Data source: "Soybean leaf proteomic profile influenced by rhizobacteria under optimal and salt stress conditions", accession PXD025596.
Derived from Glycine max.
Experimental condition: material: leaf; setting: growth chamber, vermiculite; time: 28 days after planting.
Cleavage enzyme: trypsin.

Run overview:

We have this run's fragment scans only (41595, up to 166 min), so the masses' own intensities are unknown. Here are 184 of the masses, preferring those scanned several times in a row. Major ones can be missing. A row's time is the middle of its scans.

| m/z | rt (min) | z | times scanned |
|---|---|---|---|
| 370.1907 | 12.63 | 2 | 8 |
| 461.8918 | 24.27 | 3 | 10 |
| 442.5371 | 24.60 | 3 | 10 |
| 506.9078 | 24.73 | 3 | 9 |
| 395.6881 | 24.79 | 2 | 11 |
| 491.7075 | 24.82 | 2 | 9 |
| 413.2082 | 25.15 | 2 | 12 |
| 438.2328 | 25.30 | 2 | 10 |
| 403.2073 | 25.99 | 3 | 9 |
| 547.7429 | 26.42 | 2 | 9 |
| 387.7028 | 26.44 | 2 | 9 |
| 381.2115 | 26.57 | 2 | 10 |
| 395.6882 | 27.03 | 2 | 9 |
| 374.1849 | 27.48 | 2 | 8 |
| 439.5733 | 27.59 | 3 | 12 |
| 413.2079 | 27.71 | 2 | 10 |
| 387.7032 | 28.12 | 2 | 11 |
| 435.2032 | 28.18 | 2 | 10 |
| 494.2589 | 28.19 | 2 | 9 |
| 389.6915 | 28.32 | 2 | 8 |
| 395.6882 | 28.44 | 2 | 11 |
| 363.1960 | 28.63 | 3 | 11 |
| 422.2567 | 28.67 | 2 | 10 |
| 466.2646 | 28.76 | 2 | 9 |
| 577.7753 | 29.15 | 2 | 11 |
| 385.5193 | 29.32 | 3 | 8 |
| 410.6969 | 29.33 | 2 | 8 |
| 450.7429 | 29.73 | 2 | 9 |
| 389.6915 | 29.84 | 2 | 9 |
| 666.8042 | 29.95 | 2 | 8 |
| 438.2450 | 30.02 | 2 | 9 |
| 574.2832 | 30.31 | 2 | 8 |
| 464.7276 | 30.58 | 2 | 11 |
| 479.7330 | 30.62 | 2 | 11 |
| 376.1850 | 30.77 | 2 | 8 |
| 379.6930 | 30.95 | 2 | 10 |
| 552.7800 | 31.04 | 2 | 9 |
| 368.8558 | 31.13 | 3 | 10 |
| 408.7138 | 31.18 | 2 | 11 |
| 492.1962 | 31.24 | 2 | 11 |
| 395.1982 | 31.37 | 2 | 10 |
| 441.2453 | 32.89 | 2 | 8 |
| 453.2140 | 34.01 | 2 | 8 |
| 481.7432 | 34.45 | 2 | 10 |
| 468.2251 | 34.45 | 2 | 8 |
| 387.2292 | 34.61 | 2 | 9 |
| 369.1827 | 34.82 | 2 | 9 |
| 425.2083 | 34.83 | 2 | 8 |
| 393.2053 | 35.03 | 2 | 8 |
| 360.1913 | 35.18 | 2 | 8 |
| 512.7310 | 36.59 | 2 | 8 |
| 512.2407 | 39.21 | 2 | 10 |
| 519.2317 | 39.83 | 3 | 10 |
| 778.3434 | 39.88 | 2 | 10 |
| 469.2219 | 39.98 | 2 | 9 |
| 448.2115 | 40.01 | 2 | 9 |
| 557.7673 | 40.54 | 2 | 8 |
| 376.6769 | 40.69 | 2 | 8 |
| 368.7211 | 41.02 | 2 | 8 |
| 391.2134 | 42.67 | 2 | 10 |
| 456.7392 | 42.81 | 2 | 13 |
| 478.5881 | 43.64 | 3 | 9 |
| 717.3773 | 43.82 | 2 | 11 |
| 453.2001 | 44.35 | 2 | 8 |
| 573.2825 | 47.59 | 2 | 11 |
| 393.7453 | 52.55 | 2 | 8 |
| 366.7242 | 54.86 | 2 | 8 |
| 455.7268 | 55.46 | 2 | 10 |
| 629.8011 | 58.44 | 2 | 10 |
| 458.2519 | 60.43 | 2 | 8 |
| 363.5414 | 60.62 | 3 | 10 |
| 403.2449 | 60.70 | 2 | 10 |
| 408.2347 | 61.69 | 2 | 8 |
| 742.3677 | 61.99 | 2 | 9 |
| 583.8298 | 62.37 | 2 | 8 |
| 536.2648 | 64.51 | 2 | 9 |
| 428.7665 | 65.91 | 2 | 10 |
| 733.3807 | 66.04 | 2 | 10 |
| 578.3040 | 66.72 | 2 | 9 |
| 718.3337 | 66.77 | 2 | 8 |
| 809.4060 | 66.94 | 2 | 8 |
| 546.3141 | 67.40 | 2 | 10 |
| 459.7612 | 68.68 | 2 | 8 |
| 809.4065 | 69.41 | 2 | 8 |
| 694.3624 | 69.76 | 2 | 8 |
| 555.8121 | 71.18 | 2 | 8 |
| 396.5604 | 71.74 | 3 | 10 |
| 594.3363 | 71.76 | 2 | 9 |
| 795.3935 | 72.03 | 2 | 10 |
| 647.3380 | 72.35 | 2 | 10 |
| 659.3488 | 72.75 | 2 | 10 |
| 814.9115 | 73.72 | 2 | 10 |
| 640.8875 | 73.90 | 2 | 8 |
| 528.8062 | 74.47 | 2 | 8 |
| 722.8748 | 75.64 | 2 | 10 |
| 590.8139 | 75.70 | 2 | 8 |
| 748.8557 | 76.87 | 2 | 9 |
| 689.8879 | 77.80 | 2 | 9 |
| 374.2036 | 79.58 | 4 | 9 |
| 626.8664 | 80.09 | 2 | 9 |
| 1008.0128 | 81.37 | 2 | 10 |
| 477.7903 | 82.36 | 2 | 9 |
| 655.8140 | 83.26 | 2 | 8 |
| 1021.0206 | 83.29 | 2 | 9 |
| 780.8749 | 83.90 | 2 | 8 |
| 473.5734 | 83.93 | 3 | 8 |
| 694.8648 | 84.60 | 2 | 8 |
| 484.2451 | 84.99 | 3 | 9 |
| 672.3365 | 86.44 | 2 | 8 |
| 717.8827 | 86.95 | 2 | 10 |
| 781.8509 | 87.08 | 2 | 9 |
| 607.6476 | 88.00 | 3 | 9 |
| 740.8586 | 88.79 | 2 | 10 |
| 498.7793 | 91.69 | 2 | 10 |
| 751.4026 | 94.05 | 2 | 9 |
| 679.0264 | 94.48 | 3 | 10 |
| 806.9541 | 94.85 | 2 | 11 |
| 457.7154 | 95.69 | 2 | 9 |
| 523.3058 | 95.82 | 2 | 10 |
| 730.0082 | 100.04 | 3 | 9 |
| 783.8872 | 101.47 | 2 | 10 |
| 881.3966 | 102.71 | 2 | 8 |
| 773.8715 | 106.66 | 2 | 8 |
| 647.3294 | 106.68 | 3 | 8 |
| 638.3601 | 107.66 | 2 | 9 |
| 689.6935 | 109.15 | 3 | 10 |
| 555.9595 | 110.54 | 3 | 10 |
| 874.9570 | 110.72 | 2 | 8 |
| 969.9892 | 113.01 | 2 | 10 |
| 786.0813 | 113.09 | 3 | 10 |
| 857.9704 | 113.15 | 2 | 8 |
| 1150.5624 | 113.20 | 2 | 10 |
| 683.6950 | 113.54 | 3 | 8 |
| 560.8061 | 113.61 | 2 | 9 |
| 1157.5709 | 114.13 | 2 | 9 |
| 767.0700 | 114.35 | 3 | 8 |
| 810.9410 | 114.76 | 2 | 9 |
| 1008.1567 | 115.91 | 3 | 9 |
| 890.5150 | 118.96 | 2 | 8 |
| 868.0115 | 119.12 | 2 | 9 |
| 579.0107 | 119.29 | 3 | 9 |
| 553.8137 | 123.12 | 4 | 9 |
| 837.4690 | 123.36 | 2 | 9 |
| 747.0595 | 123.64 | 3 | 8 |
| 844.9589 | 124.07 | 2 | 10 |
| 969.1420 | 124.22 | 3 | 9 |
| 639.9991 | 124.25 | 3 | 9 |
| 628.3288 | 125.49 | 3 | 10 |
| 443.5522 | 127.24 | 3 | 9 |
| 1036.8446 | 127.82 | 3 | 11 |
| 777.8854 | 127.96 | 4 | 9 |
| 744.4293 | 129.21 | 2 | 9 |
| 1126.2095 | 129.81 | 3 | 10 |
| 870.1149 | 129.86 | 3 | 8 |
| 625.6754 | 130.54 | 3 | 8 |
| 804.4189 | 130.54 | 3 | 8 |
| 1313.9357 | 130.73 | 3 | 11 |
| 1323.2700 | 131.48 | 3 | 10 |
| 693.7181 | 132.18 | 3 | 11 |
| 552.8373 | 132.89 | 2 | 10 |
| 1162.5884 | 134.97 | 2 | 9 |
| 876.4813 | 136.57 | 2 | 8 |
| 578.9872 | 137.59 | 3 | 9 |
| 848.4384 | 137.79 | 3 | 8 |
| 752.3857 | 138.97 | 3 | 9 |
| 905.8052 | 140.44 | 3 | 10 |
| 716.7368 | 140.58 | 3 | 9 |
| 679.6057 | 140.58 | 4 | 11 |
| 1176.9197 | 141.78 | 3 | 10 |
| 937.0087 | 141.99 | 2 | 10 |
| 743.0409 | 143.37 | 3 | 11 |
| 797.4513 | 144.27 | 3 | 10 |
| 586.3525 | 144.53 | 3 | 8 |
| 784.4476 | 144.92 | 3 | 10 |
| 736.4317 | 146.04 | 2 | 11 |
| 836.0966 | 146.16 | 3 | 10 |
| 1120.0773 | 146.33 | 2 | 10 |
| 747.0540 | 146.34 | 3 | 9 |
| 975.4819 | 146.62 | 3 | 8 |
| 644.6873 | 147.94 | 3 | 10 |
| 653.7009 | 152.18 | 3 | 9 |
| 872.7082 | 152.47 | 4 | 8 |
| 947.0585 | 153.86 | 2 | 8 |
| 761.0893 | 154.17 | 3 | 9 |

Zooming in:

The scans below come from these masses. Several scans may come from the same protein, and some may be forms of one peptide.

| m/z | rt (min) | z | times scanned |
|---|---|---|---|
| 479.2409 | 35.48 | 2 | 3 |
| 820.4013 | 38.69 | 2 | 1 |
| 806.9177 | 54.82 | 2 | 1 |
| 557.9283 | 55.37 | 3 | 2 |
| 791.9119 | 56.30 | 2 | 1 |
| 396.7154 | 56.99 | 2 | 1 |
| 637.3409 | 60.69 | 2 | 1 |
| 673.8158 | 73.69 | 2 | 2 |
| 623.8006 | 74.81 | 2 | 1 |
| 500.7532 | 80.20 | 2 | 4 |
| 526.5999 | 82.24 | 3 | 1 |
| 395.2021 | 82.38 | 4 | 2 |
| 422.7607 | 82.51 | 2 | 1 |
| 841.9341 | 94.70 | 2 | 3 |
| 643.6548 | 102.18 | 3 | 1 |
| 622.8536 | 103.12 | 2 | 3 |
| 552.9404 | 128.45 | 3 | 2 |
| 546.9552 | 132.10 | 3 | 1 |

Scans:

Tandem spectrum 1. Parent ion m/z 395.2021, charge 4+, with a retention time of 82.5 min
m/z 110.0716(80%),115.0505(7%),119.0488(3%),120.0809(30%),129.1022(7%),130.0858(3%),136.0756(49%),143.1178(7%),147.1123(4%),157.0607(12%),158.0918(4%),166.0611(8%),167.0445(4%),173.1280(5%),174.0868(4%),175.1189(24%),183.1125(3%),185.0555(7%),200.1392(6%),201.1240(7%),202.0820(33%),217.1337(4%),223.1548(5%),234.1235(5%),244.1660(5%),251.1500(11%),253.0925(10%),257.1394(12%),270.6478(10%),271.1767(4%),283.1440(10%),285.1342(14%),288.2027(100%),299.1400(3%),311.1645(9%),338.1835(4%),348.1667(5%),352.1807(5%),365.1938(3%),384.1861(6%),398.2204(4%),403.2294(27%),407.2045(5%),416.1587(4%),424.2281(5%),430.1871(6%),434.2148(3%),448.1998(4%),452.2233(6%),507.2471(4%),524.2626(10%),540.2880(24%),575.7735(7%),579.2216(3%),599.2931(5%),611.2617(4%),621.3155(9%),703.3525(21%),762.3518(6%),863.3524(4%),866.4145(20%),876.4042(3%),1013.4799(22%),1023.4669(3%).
Explained peaks:
175.1189	y1
288.2027	y2
403.2294	y3
540.2880	y4
270.6478	y4 2+
703.3525	y5
352.1807	y5 2+
866.4145	y6
1013.4799	y7
507.2471	y7 2+
575.7735	y8 2+
384.1861	y8 3+
201.1240	b2
158.0918	y1-NH3
271.1767	y2-NH3
183.1125	b2-H2O
173.1280	a2
174.0868	internal-SN-CO
202.0820	internal-SN
223.1548	internal-LH-CO
251.1500	internal-LH
253.0925	internal-HD
257.1394	internal-HF-CO
285.1342	internal-HF
365.1938	internal-NLH
398.2204	internal-LHF
416.1587	internal-YHD
448.1998	internal-HFY
452.2233	internal-SNLH
579.2216	internal-YYHD
611.2617	internal-HFYY
110.0716	imm H
120.0809	imm F
136.0756	imm Y
Interpretation: LSNLHFYYHDIR
Est. probability: 99%
Lower-ranked matches: n/a

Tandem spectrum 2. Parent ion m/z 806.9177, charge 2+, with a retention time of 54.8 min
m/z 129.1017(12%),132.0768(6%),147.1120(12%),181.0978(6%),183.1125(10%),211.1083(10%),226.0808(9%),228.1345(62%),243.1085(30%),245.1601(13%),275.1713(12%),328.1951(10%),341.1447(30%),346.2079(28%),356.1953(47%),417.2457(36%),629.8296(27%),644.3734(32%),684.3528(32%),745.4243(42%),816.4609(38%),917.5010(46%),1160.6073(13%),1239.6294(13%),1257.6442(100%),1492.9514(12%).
Explained peaks:
147.1120	y1
275.1713	y2
346.2079	y3
417.2457	y4
644.3734	y7
745.4243	y8
816.4609	y9
917.5010	y10
1160.6073	y12
1257.6442	y13
228.1345	b2
356.1953	b3
129.1017	y1-H2O
1239.6294	y13-H2O
684.3528	y14-H2O 2+
211.1083	b2-NH3
328.1951	a3
243.1085	internal-NQ
341.1447	internal-QPD
Interpretation: INQPDQTATGGLAAQK
Est. probability: 99%
Lower-ranked matches: n/a

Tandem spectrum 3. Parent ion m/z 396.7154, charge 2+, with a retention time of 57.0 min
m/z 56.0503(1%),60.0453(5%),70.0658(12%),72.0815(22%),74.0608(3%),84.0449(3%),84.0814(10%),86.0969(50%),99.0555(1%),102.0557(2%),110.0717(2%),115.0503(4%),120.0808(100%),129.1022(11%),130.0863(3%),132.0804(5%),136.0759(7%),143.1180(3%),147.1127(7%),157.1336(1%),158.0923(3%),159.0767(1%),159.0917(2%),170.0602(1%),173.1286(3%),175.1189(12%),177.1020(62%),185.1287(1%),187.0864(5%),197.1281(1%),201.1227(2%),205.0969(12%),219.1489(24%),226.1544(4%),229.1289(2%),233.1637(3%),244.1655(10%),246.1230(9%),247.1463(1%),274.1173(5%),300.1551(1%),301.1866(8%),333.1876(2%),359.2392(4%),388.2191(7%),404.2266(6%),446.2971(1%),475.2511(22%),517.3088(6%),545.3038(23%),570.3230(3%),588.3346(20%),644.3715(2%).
Explained peaks:
147.1127	y1
244.1655	y2
301.1866	y3
388.2191	y4
475.2511	y5
588.3346	y6
205.0969	b2
129.1022	y1-H2O
130.0863	y1-NH3
226.1544	y2-H2O
570.3230	y6-H2O
187.0864	b2-H2O
177.1020	a2
173.1286	internal-LS-CO
201.1227	internal-LS
60.0453	imm S
70.0658	imm P
84.0814	imm K-NH3
86.0969	imm L/I
120.0808	imm F
Interpretation: GFLSSGPK
Est. probability: 99%
Lower-ranked matches: n/a

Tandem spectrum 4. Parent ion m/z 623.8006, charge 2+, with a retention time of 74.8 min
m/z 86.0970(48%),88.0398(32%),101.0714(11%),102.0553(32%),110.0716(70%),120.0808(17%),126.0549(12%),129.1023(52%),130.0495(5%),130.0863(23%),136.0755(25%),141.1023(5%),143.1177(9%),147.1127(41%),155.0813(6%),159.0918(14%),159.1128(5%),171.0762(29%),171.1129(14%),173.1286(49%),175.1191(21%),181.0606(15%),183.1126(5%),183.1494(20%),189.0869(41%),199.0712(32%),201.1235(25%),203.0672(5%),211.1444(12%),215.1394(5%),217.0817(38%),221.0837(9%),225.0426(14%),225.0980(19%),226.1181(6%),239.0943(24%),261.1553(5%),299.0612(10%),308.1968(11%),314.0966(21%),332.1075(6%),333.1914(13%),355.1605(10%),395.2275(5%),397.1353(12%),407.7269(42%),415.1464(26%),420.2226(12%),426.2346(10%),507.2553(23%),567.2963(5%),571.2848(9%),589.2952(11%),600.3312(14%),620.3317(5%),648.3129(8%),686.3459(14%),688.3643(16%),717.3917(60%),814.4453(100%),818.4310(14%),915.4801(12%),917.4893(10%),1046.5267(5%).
Explained peaks:
147.1127	y1
333.1914	y2
420.2226	y3
507.2553	y4
717.3917	y6
814.4453	y7
407.7269	y7 2+
217.0817	b2
332.1075	b3
129.1023	y1-H2O
130.0863	y1-NH3
199.0712	b2-H2O
314.0966	b3-H2O
415.1464	b4-H2O
102.0553	a1
189.0869	a2
173.1286	internal-LS-CO
183.1126	internal-LS-H2O
183.1494	internal-PL-CO
201.1235	internal-LS
203.0672	internal-SD
211.1444	internal-PL
308.1968	internal-PPL
395.2275	internal-PPLS
571.2848	internal-PLSSW
86.0970	imm L/I
88.0398	imm D
159.0918	imm W
Interpretation: ESDTPPLSSWK
Est. probability: 99%
Lower-ranked matches: n/a

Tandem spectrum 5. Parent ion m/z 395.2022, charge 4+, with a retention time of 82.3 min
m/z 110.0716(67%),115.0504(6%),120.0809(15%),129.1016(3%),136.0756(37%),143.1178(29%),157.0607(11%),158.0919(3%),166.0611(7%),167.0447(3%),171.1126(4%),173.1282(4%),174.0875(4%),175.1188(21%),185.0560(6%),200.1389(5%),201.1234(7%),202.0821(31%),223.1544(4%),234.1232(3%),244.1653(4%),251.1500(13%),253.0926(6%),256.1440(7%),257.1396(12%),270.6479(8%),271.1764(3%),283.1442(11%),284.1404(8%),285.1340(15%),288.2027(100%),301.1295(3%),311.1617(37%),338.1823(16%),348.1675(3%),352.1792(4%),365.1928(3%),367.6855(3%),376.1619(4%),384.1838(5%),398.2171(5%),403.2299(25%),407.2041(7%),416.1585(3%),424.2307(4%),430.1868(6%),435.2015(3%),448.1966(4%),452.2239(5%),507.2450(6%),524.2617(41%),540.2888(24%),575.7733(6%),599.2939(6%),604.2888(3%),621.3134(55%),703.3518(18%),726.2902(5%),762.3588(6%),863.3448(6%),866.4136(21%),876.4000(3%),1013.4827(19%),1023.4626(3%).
The same precursor as scan 1 and at about the same time. Recurring here: that scan's y4 2+, y5, y5 2+, y6, y7, y7 2+, y8 2+ and y8 3+.
Explained peaks:
175.1188	y1
288.2027	y2
403.2299	y3
540.2888	y4
270.6479	y4 2+
703.3518	y5
352.1792	y5 2+
866.4136	y6
1013.4827	y7
507.2450	y7 2+
575.7733	y8 2+
384.1838	y8 3+
201.1234	b2
158.0919	y1-NH3
271.1764	y2-NH3
173.1282	a2
174.0875	internal-SN-CO
202.0821	internal-SN
223.1544	internal-LH-CO
251.1500	internal-LH
253.0926	internal-HD
257.1396	internal-HF-CO
285.1340	internal-HF
301.1295	internal-YH
365.1928	internal-NLH
398.2171	internal-LHF
416.1585	internal-YHD
448.1966	internal-HFY
452.2239	internal-SNLH
110.0716	imm H
120.0809	imm F
136.0756	imm Y
Interpretation: LSNLHFYYHDIR
Est. probability: 99%
Lower-ranked matches: n/a

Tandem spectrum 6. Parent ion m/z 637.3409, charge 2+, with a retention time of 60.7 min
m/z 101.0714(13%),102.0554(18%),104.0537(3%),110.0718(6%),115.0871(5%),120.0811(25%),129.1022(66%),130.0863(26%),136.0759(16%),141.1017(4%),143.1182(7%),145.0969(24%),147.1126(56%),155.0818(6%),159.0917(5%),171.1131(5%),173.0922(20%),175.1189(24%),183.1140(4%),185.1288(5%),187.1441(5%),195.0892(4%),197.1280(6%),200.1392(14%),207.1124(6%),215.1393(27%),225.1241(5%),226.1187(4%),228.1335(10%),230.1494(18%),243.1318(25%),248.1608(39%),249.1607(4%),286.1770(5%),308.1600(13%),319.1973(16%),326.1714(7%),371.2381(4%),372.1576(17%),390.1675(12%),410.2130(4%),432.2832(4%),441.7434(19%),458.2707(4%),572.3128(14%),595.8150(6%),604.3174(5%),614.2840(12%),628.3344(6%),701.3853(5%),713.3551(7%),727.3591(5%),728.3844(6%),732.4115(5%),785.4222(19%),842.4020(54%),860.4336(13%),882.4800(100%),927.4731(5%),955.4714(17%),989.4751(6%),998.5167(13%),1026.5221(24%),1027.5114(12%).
Explained peaks:
147.1126	y1
248.1608	y2
319.1973	y3
432.2832	y4
614.2840	b6
713.3551	b7
842.4020	b8
955.4714	b9
1026.5221	b10
129.1022	y1-H2O
130.0863	y1-NH3
230.1494	y2-H2O
628.3344	prec-H2O 2+
286.1770	internal-LAT
102.0554	imm E
Interpretation: GGVRDEVELATK
Est. probability: 99%
Lower-ranked matches: n/a
Further peaks fit a co-eluting peptide: ELM[Oxidation]PGGVNSPVR (2+), giving y1 175.1189, b2 243.1318, y3 371.2381, b3 390.1675, y4 458.2707, y5 572.3128, y8 785.4222, y9 882.4800

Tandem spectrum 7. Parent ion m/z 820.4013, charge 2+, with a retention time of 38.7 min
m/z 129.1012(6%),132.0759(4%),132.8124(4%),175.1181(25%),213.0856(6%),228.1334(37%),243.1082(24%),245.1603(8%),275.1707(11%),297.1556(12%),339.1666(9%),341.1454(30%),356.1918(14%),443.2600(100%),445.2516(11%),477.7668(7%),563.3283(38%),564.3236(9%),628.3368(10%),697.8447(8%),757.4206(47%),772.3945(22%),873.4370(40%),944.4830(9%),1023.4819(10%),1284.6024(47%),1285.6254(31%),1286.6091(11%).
Explained peaks:
275.1707	y2
443.2600	y4
628.3368	y6
772.3945	y8
873.4370	y9
944.4830	y10
1284.6024	y13
228.1334	b2
356.1918	b3
129.1012	y1-H2O
697.8447	y14-H2O 2+
339.1666	b3-NH3
213.0856	internal-PD
243.1082	internal-NQ
297.1556	internal-QPA
341.1454	internal-QPD
Interpretation: INQPDQATSGGQPAQK
Est. probability: 99%
Lower-ranked matches: n/a

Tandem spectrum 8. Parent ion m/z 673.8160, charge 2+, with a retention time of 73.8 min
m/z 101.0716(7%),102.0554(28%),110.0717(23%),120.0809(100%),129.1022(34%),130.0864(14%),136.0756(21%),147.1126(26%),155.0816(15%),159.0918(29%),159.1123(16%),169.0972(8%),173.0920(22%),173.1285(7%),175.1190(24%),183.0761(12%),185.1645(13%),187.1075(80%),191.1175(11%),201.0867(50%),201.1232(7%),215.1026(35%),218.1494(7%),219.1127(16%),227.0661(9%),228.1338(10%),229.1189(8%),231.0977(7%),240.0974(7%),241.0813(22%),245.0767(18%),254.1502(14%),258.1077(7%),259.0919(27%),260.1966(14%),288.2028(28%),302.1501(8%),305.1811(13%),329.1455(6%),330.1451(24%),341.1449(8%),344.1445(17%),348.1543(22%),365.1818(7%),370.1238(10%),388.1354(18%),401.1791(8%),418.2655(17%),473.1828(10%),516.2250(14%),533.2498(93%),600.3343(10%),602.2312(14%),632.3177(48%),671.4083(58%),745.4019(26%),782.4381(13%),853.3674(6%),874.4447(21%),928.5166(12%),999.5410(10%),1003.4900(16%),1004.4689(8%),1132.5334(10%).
Explained peaks:
175.1190	y1
533.2498	y4
632.3177	y5
745.4019	y6
874.4447	y7
1003.4900	y8
1132.5334	y9
215.1026	b2
344.1445	b3
473.1828	b4
602.2312	b5
516.2250	y4-NH3
187.1075	a2
370.1238	internal-EEE-H2O
388.1354	internal-EEE
102.0554	imm E
Interpretation: DVEEEIVPTC[Carbamidomethyl]R
Est. probability: 99%
Lower-ranked matches: n/a
Further peaks fit a co-eluting peptide: EAFAEQPGVLSAK (2+), giving y1 147.1126, b2 201.0867, y2 218.1494, y3 305.1811, b3 348.1543, y4 418.2655, y7 671.4083, y10 999.5410

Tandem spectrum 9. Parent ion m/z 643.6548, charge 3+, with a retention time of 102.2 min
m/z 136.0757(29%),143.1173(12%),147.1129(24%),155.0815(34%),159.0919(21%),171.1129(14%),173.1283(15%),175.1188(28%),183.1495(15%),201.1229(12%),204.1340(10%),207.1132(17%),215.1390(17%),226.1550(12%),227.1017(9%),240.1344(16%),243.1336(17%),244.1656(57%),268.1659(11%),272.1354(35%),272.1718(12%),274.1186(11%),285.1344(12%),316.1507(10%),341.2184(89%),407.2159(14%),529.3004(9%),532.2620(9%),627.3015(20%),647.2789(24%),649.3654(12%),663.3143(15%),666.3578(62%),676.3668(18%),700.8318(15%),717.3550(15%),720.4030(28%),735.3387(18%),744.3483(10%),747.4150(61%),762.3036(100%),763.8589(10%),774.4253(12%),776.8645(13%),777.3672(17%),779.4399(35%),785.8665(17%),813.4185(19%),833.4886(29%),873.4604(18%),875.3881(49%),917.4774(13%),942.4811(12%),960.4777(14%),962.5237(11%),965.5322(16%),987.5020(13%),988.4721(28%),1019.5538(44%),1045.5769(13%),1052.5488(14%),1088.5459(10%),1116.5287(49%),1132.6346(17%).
Explained peaks:
147.1129	y1
244.1656	y2
341.2184	y3
171.1129	y3 2+
529.3004	y5
676.3668	y6
813.4185	y7
407.2159	y7 2+
272.1354	b2
647.2789	b5
762.3036	b6
875.3881	b7
988.4721	b8
1116.5287	b9
627.3015	b10 2+
700.8318	b11 2+
744.3483	b12 2+
226.1550	y2-H2O
735.3387	b12-H2O 2+
785.8665	b13-H2O 2+
960.4777	a8
285.1344	internal-HF
136.0757	imm Y
Interpretation: RDPYDDILQHFSTPPK
Est. probability: 50%
Lower-ranked matches: RDPYDDLLQHFSTPPK, probability 50%
These differ only by I and L, which have the same mass.

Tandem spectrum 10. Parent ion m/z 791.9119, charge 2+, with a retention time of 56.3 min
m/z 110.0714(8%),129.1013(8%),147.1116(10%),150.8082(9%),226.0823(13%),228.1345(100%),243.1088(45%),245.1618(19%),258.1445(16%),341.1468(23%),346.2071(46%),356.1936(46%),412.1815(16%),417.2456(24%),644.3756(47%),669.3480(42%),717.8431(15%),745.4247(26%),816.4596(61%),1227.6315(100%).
Explained peaks:
147.1116	y1
346.2071	y3
417.2456	y4
644.3756	y7
745.4247	y8
816.4596	y9
1227.6315	y13
228.1345	b2
356.1936	b3
129.1013	y1-H2O
258.1445	y2-NH3
669.3480	y14-H2O 2+
243.1088	internal-NQ
341.1468	internal-QPD
412.1815	internal-PDQA
Interpretation: INQPDQAATGGLAAQK
Est. probability: 99%
Lower-ranked matches: n/a

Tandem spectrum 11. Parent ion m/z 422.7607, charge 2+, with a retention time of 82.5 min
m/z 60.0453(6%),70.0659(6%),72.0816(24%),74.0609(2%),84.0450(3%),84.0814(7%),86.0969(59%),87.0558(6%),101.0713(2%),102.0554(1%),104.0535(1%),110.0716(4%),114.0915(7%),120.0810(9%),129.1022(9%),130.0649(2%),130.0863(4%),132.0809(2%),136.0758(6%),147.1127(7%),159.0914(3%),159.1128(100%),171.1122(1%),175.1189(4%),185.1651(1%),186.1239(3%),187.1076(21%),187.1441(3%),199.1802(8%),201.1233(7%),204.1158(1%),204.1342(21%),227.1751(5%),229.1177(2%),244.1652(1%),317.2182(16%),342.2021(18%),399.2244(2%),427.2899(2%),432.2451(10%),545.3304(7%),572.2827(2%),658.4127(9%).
Explained peaks:
147.1127	y1
204.1342	y2
317.2182	y3
432.2451	y4
545.3304	y5
658.4127	y6
187.1076	b2
129.1022	y1-H2O
130.0863	y1-NH3
186.1239	y2-H2O
60.0453	a1
159.1128	a2
171.1122	internal-IG
199.1802	internal-LL-CO
201.1233	internal-LD-CO
227.1751	internal-LL
229.1177	internal-LD
342.2021	internal-LLD
399.2244	internal-LDIG
72.0816	imm V
84.0814	imm K-NH3
86.0969	imm L/I
Interpretation: SVLLDIGK
Est. probability: 99%
Lower-ranked matches: n/a

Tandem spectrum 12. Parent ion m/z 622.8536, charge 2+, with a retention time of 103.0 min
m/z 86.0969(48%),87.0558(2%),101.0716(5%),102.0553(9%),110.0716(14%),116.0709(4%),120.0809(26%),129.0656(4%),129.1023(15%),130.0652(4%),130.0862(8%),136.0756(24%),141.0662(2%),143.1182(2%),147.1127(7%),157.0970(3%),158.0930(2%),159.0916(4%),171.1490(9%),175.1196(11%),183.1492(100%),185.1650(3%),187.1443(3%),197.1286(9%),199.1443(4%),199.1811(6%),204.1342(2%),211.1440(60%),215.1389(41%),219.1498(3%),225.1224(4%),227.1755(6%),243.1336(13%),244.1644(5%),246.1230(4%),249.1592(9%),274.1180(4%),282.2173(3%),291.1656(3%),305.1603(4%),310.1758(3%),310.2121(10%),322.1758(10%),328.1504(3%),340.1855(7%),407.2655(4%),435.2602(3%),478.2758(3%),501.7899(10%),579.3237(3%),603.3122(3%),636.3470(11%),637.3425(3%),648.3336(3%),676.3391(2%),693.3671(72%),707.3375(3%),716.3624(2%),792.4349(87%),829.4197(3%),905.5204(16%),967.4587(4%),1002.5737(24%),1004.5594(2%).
Explained peaks:
175.1196	y1
478.2758	y4
579.3237	y5
636.3470	y6
693.3671	y7
792.4349	y8
905.5204	y9
1002.5737	y10
501.7899	y10 2+
243.1336	b2
340.1855	b3
158.0930	y1-NH3
305.1603	y2-NH3
676.3391	y7-NH3
225.1224	b2-H2O
322.1758	b3-H2O
435.2602	b4-H2O
102.0553	a1
215.1389	a2
129.1023	internal-VG-CO
157.0970	internal-VG
183.1492	internal-LP-CO
211.1440	internal-LP
310.2121	internal-PIV
86.0969	imm L/I
120.0809	imm F
Interpretation: ELPIVGGTGVFR
Est. probability: 99%
Lower-ranked matches: n/a

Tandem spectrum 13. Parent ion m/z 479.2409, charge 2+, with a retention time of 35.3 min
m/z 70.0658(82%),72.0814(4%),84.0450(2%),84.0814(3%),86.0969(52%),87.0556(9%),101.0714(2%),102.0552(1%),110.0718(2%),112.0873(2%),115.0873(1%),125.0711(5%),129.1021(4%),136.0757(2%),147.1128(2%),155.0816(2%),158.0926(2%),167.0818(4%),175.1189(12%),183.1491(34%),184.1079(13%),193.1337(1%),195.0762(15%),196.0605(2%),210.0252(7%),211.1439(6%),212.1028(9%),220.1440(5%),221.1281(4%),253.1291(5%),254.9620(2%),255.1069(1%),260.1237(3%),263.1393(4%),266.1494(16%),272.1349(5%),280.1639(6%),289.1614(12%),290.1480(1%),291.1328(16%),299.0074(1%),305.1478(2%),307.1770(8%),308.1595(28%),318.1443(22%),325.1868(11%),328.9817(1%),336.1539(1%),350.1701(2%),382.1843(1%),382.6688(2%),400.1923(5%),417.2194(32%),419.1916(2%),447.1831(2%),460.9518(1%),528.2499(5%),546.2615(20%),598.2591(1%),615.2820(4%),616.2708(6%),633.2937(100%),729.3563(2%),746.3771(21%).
Explained peaks:
175.1189	y1
289.1614	y2
417.2194	y3
546.2615	y4
633.2937	y5
746.3771	y6
212.1028	b2
325.1868	b3
158.0926	y1-NH3
272.1349	y2-NH3
400.1923	y3-NH3
528.2499	y4-H2O
615.2820	y5-H2O
616.2708	y5-NH3
729.3563	y6-NH3
195.0762	b2-NH3
307.1770	b3-H2O
308.1595	b3-NH3
87.0556	a1
184.1079	a2
183.1491	internal-PI-CO
211.1439	internal-PI
70.0658	imm P
84.0450	imm E-H2O
86.0969	imm L/I
101.0714	imm Q
102.0552	imm E
112.0873	imm R-NH3
Interpretation: NPISEQNR
Est. probability: 99%
Lower-ranked matches: n/a

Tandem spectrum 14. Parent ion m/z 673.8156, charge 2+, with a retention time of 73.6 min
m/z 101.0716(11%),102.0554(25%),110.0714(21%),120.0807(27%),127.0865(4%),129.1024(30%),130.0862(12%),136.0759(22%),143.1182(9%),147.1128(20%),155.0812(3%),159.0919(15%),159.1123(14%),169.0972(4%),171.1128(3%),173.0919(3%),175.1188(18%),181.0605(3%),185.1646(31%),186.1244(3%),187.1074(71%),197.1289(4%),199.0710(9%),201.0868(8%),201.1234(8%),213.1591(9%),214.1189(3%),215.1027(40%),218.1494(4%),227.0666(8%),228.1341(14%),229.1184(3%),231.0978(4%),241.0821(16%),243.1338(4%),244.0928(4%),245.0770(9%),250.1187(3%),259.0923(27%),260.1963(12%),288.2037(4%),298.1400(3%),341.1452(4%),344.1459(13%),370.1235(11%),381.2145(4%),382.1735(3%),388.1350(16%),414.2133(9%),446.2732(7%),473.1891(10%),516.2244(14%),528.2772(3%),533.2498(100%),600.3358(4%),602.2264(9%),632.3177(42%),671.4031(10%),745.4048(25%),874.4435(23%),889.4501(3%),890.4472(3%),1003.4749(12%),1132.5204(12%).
The same precursor as scan 8 and at about the same time. Recurring here: scan 8's b5, y1, y4, y5, y6, y7, y8 and y9.
Explained peaks:
175.1188	y1
533.2498	y4
632.3177	y5
745.4048	y6
874.4435	y7
1003.4749	y8
1132.5204	y9
215.1027	b2
344.1459	b3
473.1891	b4
602.2264	b5
516.2244	y4-NH3
187.1074	a2
185.1646	internal-IV-CO
197.1289	internal-VP
201.1234	internal-VE-CO
213.1591	internal-IV
229.1184	internal-VE
231.0978	internal-EE-CO
241.0821	internal-EE-H2O
243.1338	internal-EI
259.0923	internal-EE
370.1235	internal-EEE-H2O
388.1350	internal-EEE
102.0554	imm E
Interpretation: DVEEEIVPTC[Carbamidomethyl]R
Est. probability: 99%
Lower-ranked matches: n/a

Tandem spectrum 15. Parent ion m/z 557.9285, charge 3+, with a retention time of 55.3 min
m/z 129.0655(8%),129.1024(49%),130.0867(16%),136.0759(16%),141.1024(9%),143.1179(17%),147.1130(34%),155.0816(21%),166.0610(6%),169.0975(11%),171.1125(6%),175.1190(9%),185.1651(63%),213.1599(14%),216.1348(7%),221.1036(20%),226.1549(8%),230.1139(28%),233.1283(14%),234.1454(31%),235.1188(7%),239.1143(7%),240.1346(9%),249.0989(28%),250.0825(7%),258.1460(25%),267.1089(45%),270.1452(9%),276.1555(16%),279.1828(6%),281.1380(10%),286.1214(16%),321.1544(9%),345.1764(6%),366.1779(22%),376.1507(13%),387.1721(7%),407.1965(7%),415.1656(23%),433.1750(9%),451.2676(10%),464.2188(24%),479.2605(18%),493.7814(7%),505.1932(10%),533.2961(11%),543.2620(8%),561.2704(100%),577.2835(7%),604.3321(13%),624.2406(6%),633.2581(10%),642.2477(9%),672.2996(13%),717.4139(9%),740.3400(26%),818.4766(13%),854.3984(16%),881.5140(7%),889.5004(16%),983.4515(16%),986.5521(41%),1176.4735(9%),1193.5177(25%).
Explained peaks:
147.1130	y1
276.1555	y2
407.1965	y3
464.2188	y4
561.2704	y5
281.1380	y5 2+
1193.5177	y10
213.1599	b2
479.2605	b4
240.1346	b4 2+
854.3984	b7
983.4515	b8
129.1024	y1-H2O
130.0867	y1-NH3
258.1460	y2-H2O
543.2620	y5-H2O
672.2996	y6-NH3
185.1651	a2
451.2676	a4
155.0816	internal-PG
235.1188	internal-HP
239.1143	internal-EH-CO
249.0989	internal-EH-H2O
267.1089	internal-EH
286.1214	internal-PGM
366.1779	internal-VEH
376.1507	internal-PYD
415.1656	internal-PGME
505.1932	internal-PYDE
136.0759	imm Y
Interpretation: LVEHPYDEQPGMEK
Est. probability: 99%
Lower-ranked matches: n/a
Further peaks fit a co-eluting peptide: KPATLAGLESK (2+), giving b2 226.1549, y2 234.1454, y5 533.2961, y6 604.3321, y7 717.4139, b9 881.5140, y9 889.5004, y10 986.5521

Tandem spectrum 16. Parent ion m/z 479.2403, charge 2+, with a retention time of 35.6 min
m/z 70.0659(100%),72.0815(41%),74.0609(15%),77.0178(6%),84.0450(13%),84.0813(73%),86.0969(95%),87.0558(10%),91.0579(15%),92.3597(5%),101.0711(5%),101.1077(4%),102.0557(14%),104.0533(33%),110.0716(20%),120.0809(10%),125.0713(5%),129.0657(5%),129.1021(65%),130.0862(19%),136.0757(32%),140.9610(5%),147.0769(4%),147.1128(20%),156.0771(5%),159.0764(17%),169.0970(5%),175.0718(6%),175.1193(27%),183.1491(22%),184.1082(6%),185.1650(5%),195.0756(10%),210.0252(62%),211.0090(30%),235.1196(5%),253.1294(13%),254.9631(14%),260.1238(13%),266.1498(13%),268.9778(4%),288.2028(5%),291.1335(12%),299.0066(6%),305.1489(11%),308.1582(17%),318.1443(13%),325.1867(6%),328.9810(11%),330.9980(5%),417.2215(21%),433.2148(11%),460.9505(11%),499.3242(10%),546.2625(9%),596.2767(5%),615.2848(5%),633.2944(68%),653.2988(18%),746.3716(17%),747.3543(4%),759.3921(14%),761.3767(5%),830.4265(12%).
Same precursor as scan 13 and at about the same time. Shared peaks include scan 13's b3, y1, y3, y4, y5 and y6.
Explained peaks:
175.1193	y1
417.2215	y3
546.2625	y4
633.2944	y5
746.3716	y6
325.1867	b3
615.2848	y5-H2O
195.0756	b2-NH3
308.1582	b3-NH3
87.0558	a1
184.1082	a2
70.0659	imm P
84.0450	imm E-H2O
86.0969	imm L/I
101.0711	imm Q
102.0557	imm E
Interpretation: NPISEQNR
Est. probability: 99%
Lower-ranked matches: n/a

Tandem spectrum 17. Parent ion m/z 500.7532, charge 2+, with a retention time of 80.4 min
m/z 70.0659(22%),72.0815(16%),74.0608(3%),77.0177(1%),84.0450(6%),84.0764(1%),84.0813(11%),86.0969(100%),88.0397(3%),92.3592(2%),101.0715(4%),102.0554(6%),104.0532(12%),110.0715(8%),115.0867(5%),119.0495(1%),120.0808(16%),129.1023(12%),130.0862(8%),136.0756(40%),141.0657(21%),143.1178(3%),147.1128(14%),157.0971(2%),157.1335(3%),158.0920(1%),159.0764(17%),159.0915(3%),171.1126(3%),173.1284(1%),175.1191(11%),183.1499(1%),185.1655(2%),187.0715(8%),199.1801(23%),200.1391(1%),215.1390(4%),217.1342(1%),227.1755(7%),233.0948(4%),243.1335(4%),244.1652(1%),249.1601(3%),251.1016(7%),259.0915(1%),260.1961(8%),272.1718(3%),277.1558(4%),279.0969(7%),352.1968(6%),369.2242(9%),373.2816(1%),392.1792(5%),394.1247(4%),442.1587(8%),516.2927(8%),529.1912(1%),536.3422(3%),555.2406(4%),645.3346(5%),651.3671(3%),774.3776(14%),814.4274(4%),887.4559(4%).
Explained peaks:
147.1128	y1
260.1961	y2
373.2816	y3
536.3422	y4
651.3671	y5
814.4274	y6
187.0715	b2
129.1023	y1-H2O
130.0862	y1-NH3
159.0764	a2
392.1792	internal-DYL
394.1247	internal-DYD
442.1587	internal-YDY
555.2406	internal-YDYL
84.0813	imm K-NH3
86.0969	imm L/I
88.0397	imm D
136.0756	imm Y
Interpretation: ADYDYLIK
Est. probability: 99%
Lower-ranked matches: n/a

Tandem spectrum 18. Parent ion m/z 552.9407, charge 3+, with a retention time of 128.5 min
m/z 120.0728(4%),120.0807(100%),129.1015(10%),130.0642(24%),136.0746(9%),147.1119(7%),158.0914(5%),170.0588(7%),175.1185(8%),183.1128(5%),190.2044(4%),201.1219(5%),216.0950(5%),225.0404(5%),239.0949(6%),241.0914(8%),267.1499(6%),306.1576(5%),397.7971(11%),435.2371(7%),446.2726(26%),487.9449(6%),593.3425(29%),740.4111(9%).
Explained peaks:
175.1185	y1
446.2726	y4
593.3425	y5
740.4111	y6
216.0950	b2
158.0914	y1-NH3
183.1128	internal-SI-H2O
201.1219	internal-SI
120.0807	imm F
Interpretation: TNMNVEEVFFSIAR
Est. probability: 90%
Lower-ranked matches: n/a

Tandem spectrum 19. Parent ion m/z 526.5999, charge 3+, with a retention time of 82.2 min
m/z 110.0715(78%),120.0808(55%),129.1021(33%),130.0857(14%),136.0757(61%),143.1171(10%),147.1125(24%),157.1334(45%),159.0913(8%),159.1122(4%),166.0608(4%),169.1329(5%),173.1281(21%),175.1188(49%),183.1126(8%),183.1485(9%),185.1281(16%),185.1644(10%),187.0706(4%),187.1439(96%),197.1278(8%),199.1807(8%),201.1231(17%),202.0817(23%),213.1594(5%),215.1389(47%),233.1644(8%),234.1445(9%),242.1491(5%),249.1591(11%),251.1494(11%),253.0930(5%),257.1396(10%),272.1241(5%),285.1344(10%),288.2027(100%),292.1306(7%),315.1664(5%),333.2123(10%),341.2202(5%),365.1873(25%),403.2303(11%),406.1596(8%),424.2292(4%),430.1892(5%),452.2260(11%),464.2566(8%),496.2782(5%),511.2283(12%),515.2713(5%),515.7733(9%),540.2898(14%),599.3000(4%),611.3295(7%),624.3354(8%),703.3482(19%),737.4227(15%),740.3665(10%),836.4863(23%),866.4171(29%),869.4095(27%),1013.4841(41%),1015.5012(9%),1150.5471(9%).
Same neutral mass as scan 1, at another charge and at about the same time. Shared peaks include scan 1's b2, y1, y2, y3, y4, y5, y6 and y7.
Explained peaks:
175.1188	y1
288.2027	y2
403.2303	y3
540.2898	y4
703.3482	y5
866.4171	y6
1013.4841	y7
1150.5471	y8
201.1231	b2
315.1664	b3
183.1126	b2-H2O
173.1281	a2
202.0817	internal-SN
251.1494	internal-LH
253.0930	internal-HD
257.1396	internal-HF-CO
285.1344	internal-HF
452.2260	internal-SNLH
110.0715	imm H
120.0808	imm F
136.0757	imm Y
Interpretation: LSNLHFYYHDIR
Est. probability: 99%
Lower-ranked matches: n/a
Further peaks fit a co-eluting peptide: TLVLQYSVK (2+), giving y1 147.1125, b2 215.1389, y3 333.2123, y4 496.2782, y5 624.3354, y6 737.4227, y7 836.4863

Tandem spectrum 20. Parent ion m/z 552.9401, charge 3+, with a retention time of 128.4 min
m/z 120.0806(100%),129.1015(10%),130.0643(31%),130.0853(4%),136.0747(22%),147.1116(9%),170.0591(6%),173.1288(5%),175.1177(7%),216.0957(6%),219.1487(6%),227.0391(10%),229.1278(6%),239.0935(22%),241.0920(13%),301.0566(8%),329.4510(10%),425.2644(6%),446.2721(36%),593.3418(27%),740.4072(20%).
The same precursor as scan 18 and at about the same time. The peaks in common include scan 18's b2, y1, y4, y5 and y6.
Explained peaks:
175.1177	y1
446.2721	y4
593.3418	y5
740.4072	y6
216.0957	b2
229.1278	y2-NH3
120.0806	imm F
Interpretation: TNMNVEEVFFSIAR
Est. probability: 90%
Lower-ranked matches: n/a

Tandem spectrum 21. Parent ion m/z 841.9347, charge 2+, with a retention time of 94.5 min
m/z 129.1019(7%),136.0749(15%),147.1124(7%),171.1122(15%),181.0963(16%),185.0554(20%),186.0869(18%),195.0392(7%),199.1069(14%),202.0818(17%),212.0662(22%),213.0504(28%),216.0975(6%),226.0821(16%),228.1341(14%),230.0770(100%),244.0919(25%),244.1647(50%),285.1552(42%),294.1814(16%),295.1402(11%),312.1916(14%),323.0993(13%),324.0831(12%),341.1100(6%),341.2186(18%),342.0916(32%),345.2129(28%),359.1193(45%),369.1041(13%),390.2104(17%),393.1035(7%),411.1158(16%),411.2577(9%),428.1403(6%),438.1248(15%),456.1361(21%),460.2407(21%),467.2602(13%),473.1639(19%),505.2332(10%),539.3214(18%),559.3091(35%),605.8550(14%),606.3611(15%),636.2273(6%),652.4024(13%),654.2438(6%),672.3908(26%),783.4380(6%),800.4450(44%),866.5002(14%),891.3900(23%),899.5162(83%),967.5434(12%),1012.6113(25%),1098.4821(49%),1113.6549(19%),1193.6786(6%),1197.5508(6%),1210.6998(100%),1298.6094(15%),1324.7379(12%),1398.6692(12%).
Explained peaks:
147.1124	y1
244.1647	y2
345.2129	y3
460.2407	y4
559.3091	y5
672.3908	y6
800.4450	y7
899.5162	y8
1012.6113	y9
1113.6549	y10
1210.6998	y11
605.8550	y11 2+
1324.7379	y12
230.0770	b2
359.1193	b3
473.1639	b4
129.1019	y1-H2O
1193.6786	y11-NH3
212.0662	b2-H2O
213.0504	b2-NH3
341.1100	b3-H2O
342.0916	b3-NH3
456.1361	b4-NH3
654.2438	b6-NH3
202.0818	a2
171.1122	internal-PT-CO
181.0963	internal-PT-H2O
199.1069	internal-PT
216.0975	internal-NE-CO
226.0821	internal-NE-H2O
228.1341	internal-VQ
244.0919	internal-NE
294.1814	internal-PTI-H2O
312.1916	internal-PTI
341.2186	internal-IVQ
411.2577	internal-PTIV
539.3214	internal-PTIVQ
652.4024	internal-PTIVQI
606.3611	y11 2+ iso1
Interpretation: DNENPTIVQIVDTPK
Est. probability: 99%
Lower-ranked matches: n/a

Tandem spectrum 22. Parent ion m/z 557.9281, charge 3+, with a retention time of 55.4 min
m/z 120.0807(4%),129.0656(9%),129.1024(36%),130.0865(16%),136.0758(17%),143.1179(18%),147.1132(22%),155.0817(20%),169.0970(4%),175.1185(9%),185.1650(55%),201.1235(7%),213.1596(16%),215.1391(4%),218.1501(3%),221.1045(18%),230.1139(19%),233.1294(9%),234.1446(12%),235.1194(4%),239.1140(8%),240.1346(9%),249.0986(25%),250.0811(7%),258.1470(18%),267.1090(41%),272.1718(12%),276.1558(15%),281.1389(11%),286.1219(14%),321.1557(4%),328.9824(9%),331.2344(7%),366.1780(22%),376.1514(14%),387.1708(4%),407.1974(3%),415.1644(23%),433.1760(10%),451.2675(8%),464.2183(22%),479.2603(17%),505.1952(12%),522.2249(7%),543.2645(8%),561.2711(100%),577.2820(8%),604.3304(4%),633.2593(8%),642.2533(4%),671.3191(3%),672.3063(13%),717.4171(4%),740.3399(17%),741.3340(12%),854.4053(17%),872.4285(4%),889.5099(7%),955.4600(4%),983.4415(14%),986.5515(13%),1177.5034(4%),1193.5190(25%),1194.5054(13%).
The same precursor as scan 15 and at about the same time. Recurring here: scan 15's b8, y1, y2, y3, y4, y5, y5 2+ and y10.
Explained peaks:
147.1132	y1
276.1558	y2
407.1974	y3
464.2183	y4
561.2711	y5
281.1389	y5 2+
1193.5190	y10
213.1596	b2
479.2603	b4
240.1346	b4 2+
854.4053	b7
983.4415	b8
129.1024	y1-H2O
130.0865	y1-NH3
258.1470	y2-H2O
543.2645	y5-H2O
671.3191	y6-H2O
672.3063	y6-NH3
185.1650	a2
451.2675	a4
955.4600	a8
155.0817	internal-PG
235.1194	internal-HP
239.1140	internal-EH-CO
249.0986	internal-EH-H2O
267.1090	internal-EH
286.1219	internal-PGM
366.1780	internal-VEH
376.1514	internal-PYD
415.1644	internal-PGME
505.1952	internal-PYDE
136.0758	imm Y
Interpretation: LVEHPYDEQPGMEK
Est. probability: 99%
Lower-ranked matches: n/a

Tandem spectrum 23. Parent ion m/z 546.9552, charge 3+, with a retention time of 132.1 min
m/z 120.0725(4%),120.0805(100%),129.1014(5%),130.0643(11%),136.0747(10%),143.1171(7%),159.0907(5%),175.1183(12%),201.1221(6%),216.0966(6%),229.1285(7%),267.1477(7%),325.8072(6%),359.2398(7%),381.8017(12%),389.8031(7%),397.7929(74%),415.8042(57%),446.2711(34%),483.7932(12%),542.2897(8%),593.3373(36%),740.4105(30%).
Explained peaks:
175.1183	y1
359.2398	y3
446.2711	y4
593.3373	y5
740.4105	y6
216.0966	b2
542.2897	b5
229.1285	y2-NH3
201.1221	internal-SI
120.0805	imm F
Interpretation: TNLNVEEVFFSIAR
Est. probability: 99%
Lower-ranked matches: n/a

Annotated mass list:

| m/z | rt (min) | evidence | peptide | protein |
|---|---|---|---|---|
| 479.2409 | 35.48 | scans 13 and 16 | NPISEQNR | Dirigent protein (A0A0R0HTQ0) |
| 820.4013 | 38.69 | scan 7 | INQPDQATSGGQPAQK | a variant or close relative of Uncharacterized protein (A0A0R0L273) |
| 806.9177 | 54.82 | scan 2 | INQPDQTATGGLAAQK | a variant or close relative of Uncharacterized protein (A0A0R0L273) |
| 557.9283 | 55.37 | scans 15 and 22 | LVEHPYDEQPGMEK | Selenoprotein O (I1NJC2) |
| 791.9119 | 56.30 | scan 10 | INQPDQAATGGLAAQK | Uncharacterized protein (A0A0R0L273) |
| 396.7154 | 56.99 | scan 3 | GFLSSGPK | NADP-dependent oxidoreductase domain-containing protein (I1KWT3) |
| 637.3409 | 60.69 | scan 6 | GGVRDEVELATK | NADP-dependent oxidoreductase domain-containing protein (I1KWT3) |
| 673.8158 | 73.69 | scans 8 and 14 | DVEEEIVPTC[Carbamidomethyl]R | NADP-dependent oxidoreductase domain-containing protein (I1KWT3) |
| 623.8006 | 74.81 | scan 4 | ESDTPPLSSWK | NADP-dependent oxidoreductase domain-containing protein (I1KWT3) |
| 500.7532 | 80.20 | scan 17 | ADYDYLIK | Uncharacterized protein (A0A0R0L273) |
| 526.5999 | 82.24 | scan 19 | LSNLHFYYHDIR | Dirigent protein (A0A0R0HTQ0) |
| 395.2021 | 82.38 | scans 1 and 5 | LSNLHFYYHDIR | Dirigent protein (A0A0R0HTQ0) |
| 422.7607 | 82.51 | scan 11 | SVLLDIGK | Selenoprotein O (I1NJC2) |
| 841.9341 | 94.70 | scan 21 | DNENPTIVQIVDTPK | Dirigent protein (A0A0R0HTQ0) |
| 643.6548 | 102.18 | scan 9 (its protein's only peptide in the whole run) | RDPYDDILQHFSTPPK (I or L uncertain) | RW1-like protein (I1KS20) (rests on one peptide) |
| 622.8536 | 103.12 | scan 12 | ELPIVGGTGVFR | Dirigent protein (A0A0R0HTQ0) |
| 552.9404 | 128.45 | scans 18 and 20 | TNMNVEEVFFSIAR | Uncharacterized protein (A0A0R0L273) |
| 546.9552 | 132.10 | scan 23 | TNLNVEEVFFSIAR | a variant or close relative of Uncharacterized protein (A0A0R0L273) |

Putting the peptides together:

- Scans 1, 5, 12, 13, 16, 19 and 21: 4 peptides of Dirigent protein (GLYMA_11G150300, A0A0R0HTQ0). These scans cover residues 62-88 and 156-175 of its 206 residues.
- Scans 2, 7, 10, 17, 18, 20 and 23: 6 peptides of Uncharacterized protein (LOC100786439, A0A0R0L273) or of its close relatives.
- Scans 3, 4, 6, 8 and 14: 4 peptides of NADP-dependent oxidoreductase domain-containing protein (LOC100807798, I1KWT3). These scans cover residues 75-86, 186-196, 211-218 and 330-340 of its 342 residues.
- Scans 11, 15 and 22: 2 peptides of Selenoprotein O (LOC100817183, I1NJC2). These scans cover residues 483-490 and 556-569 of its 590 residues.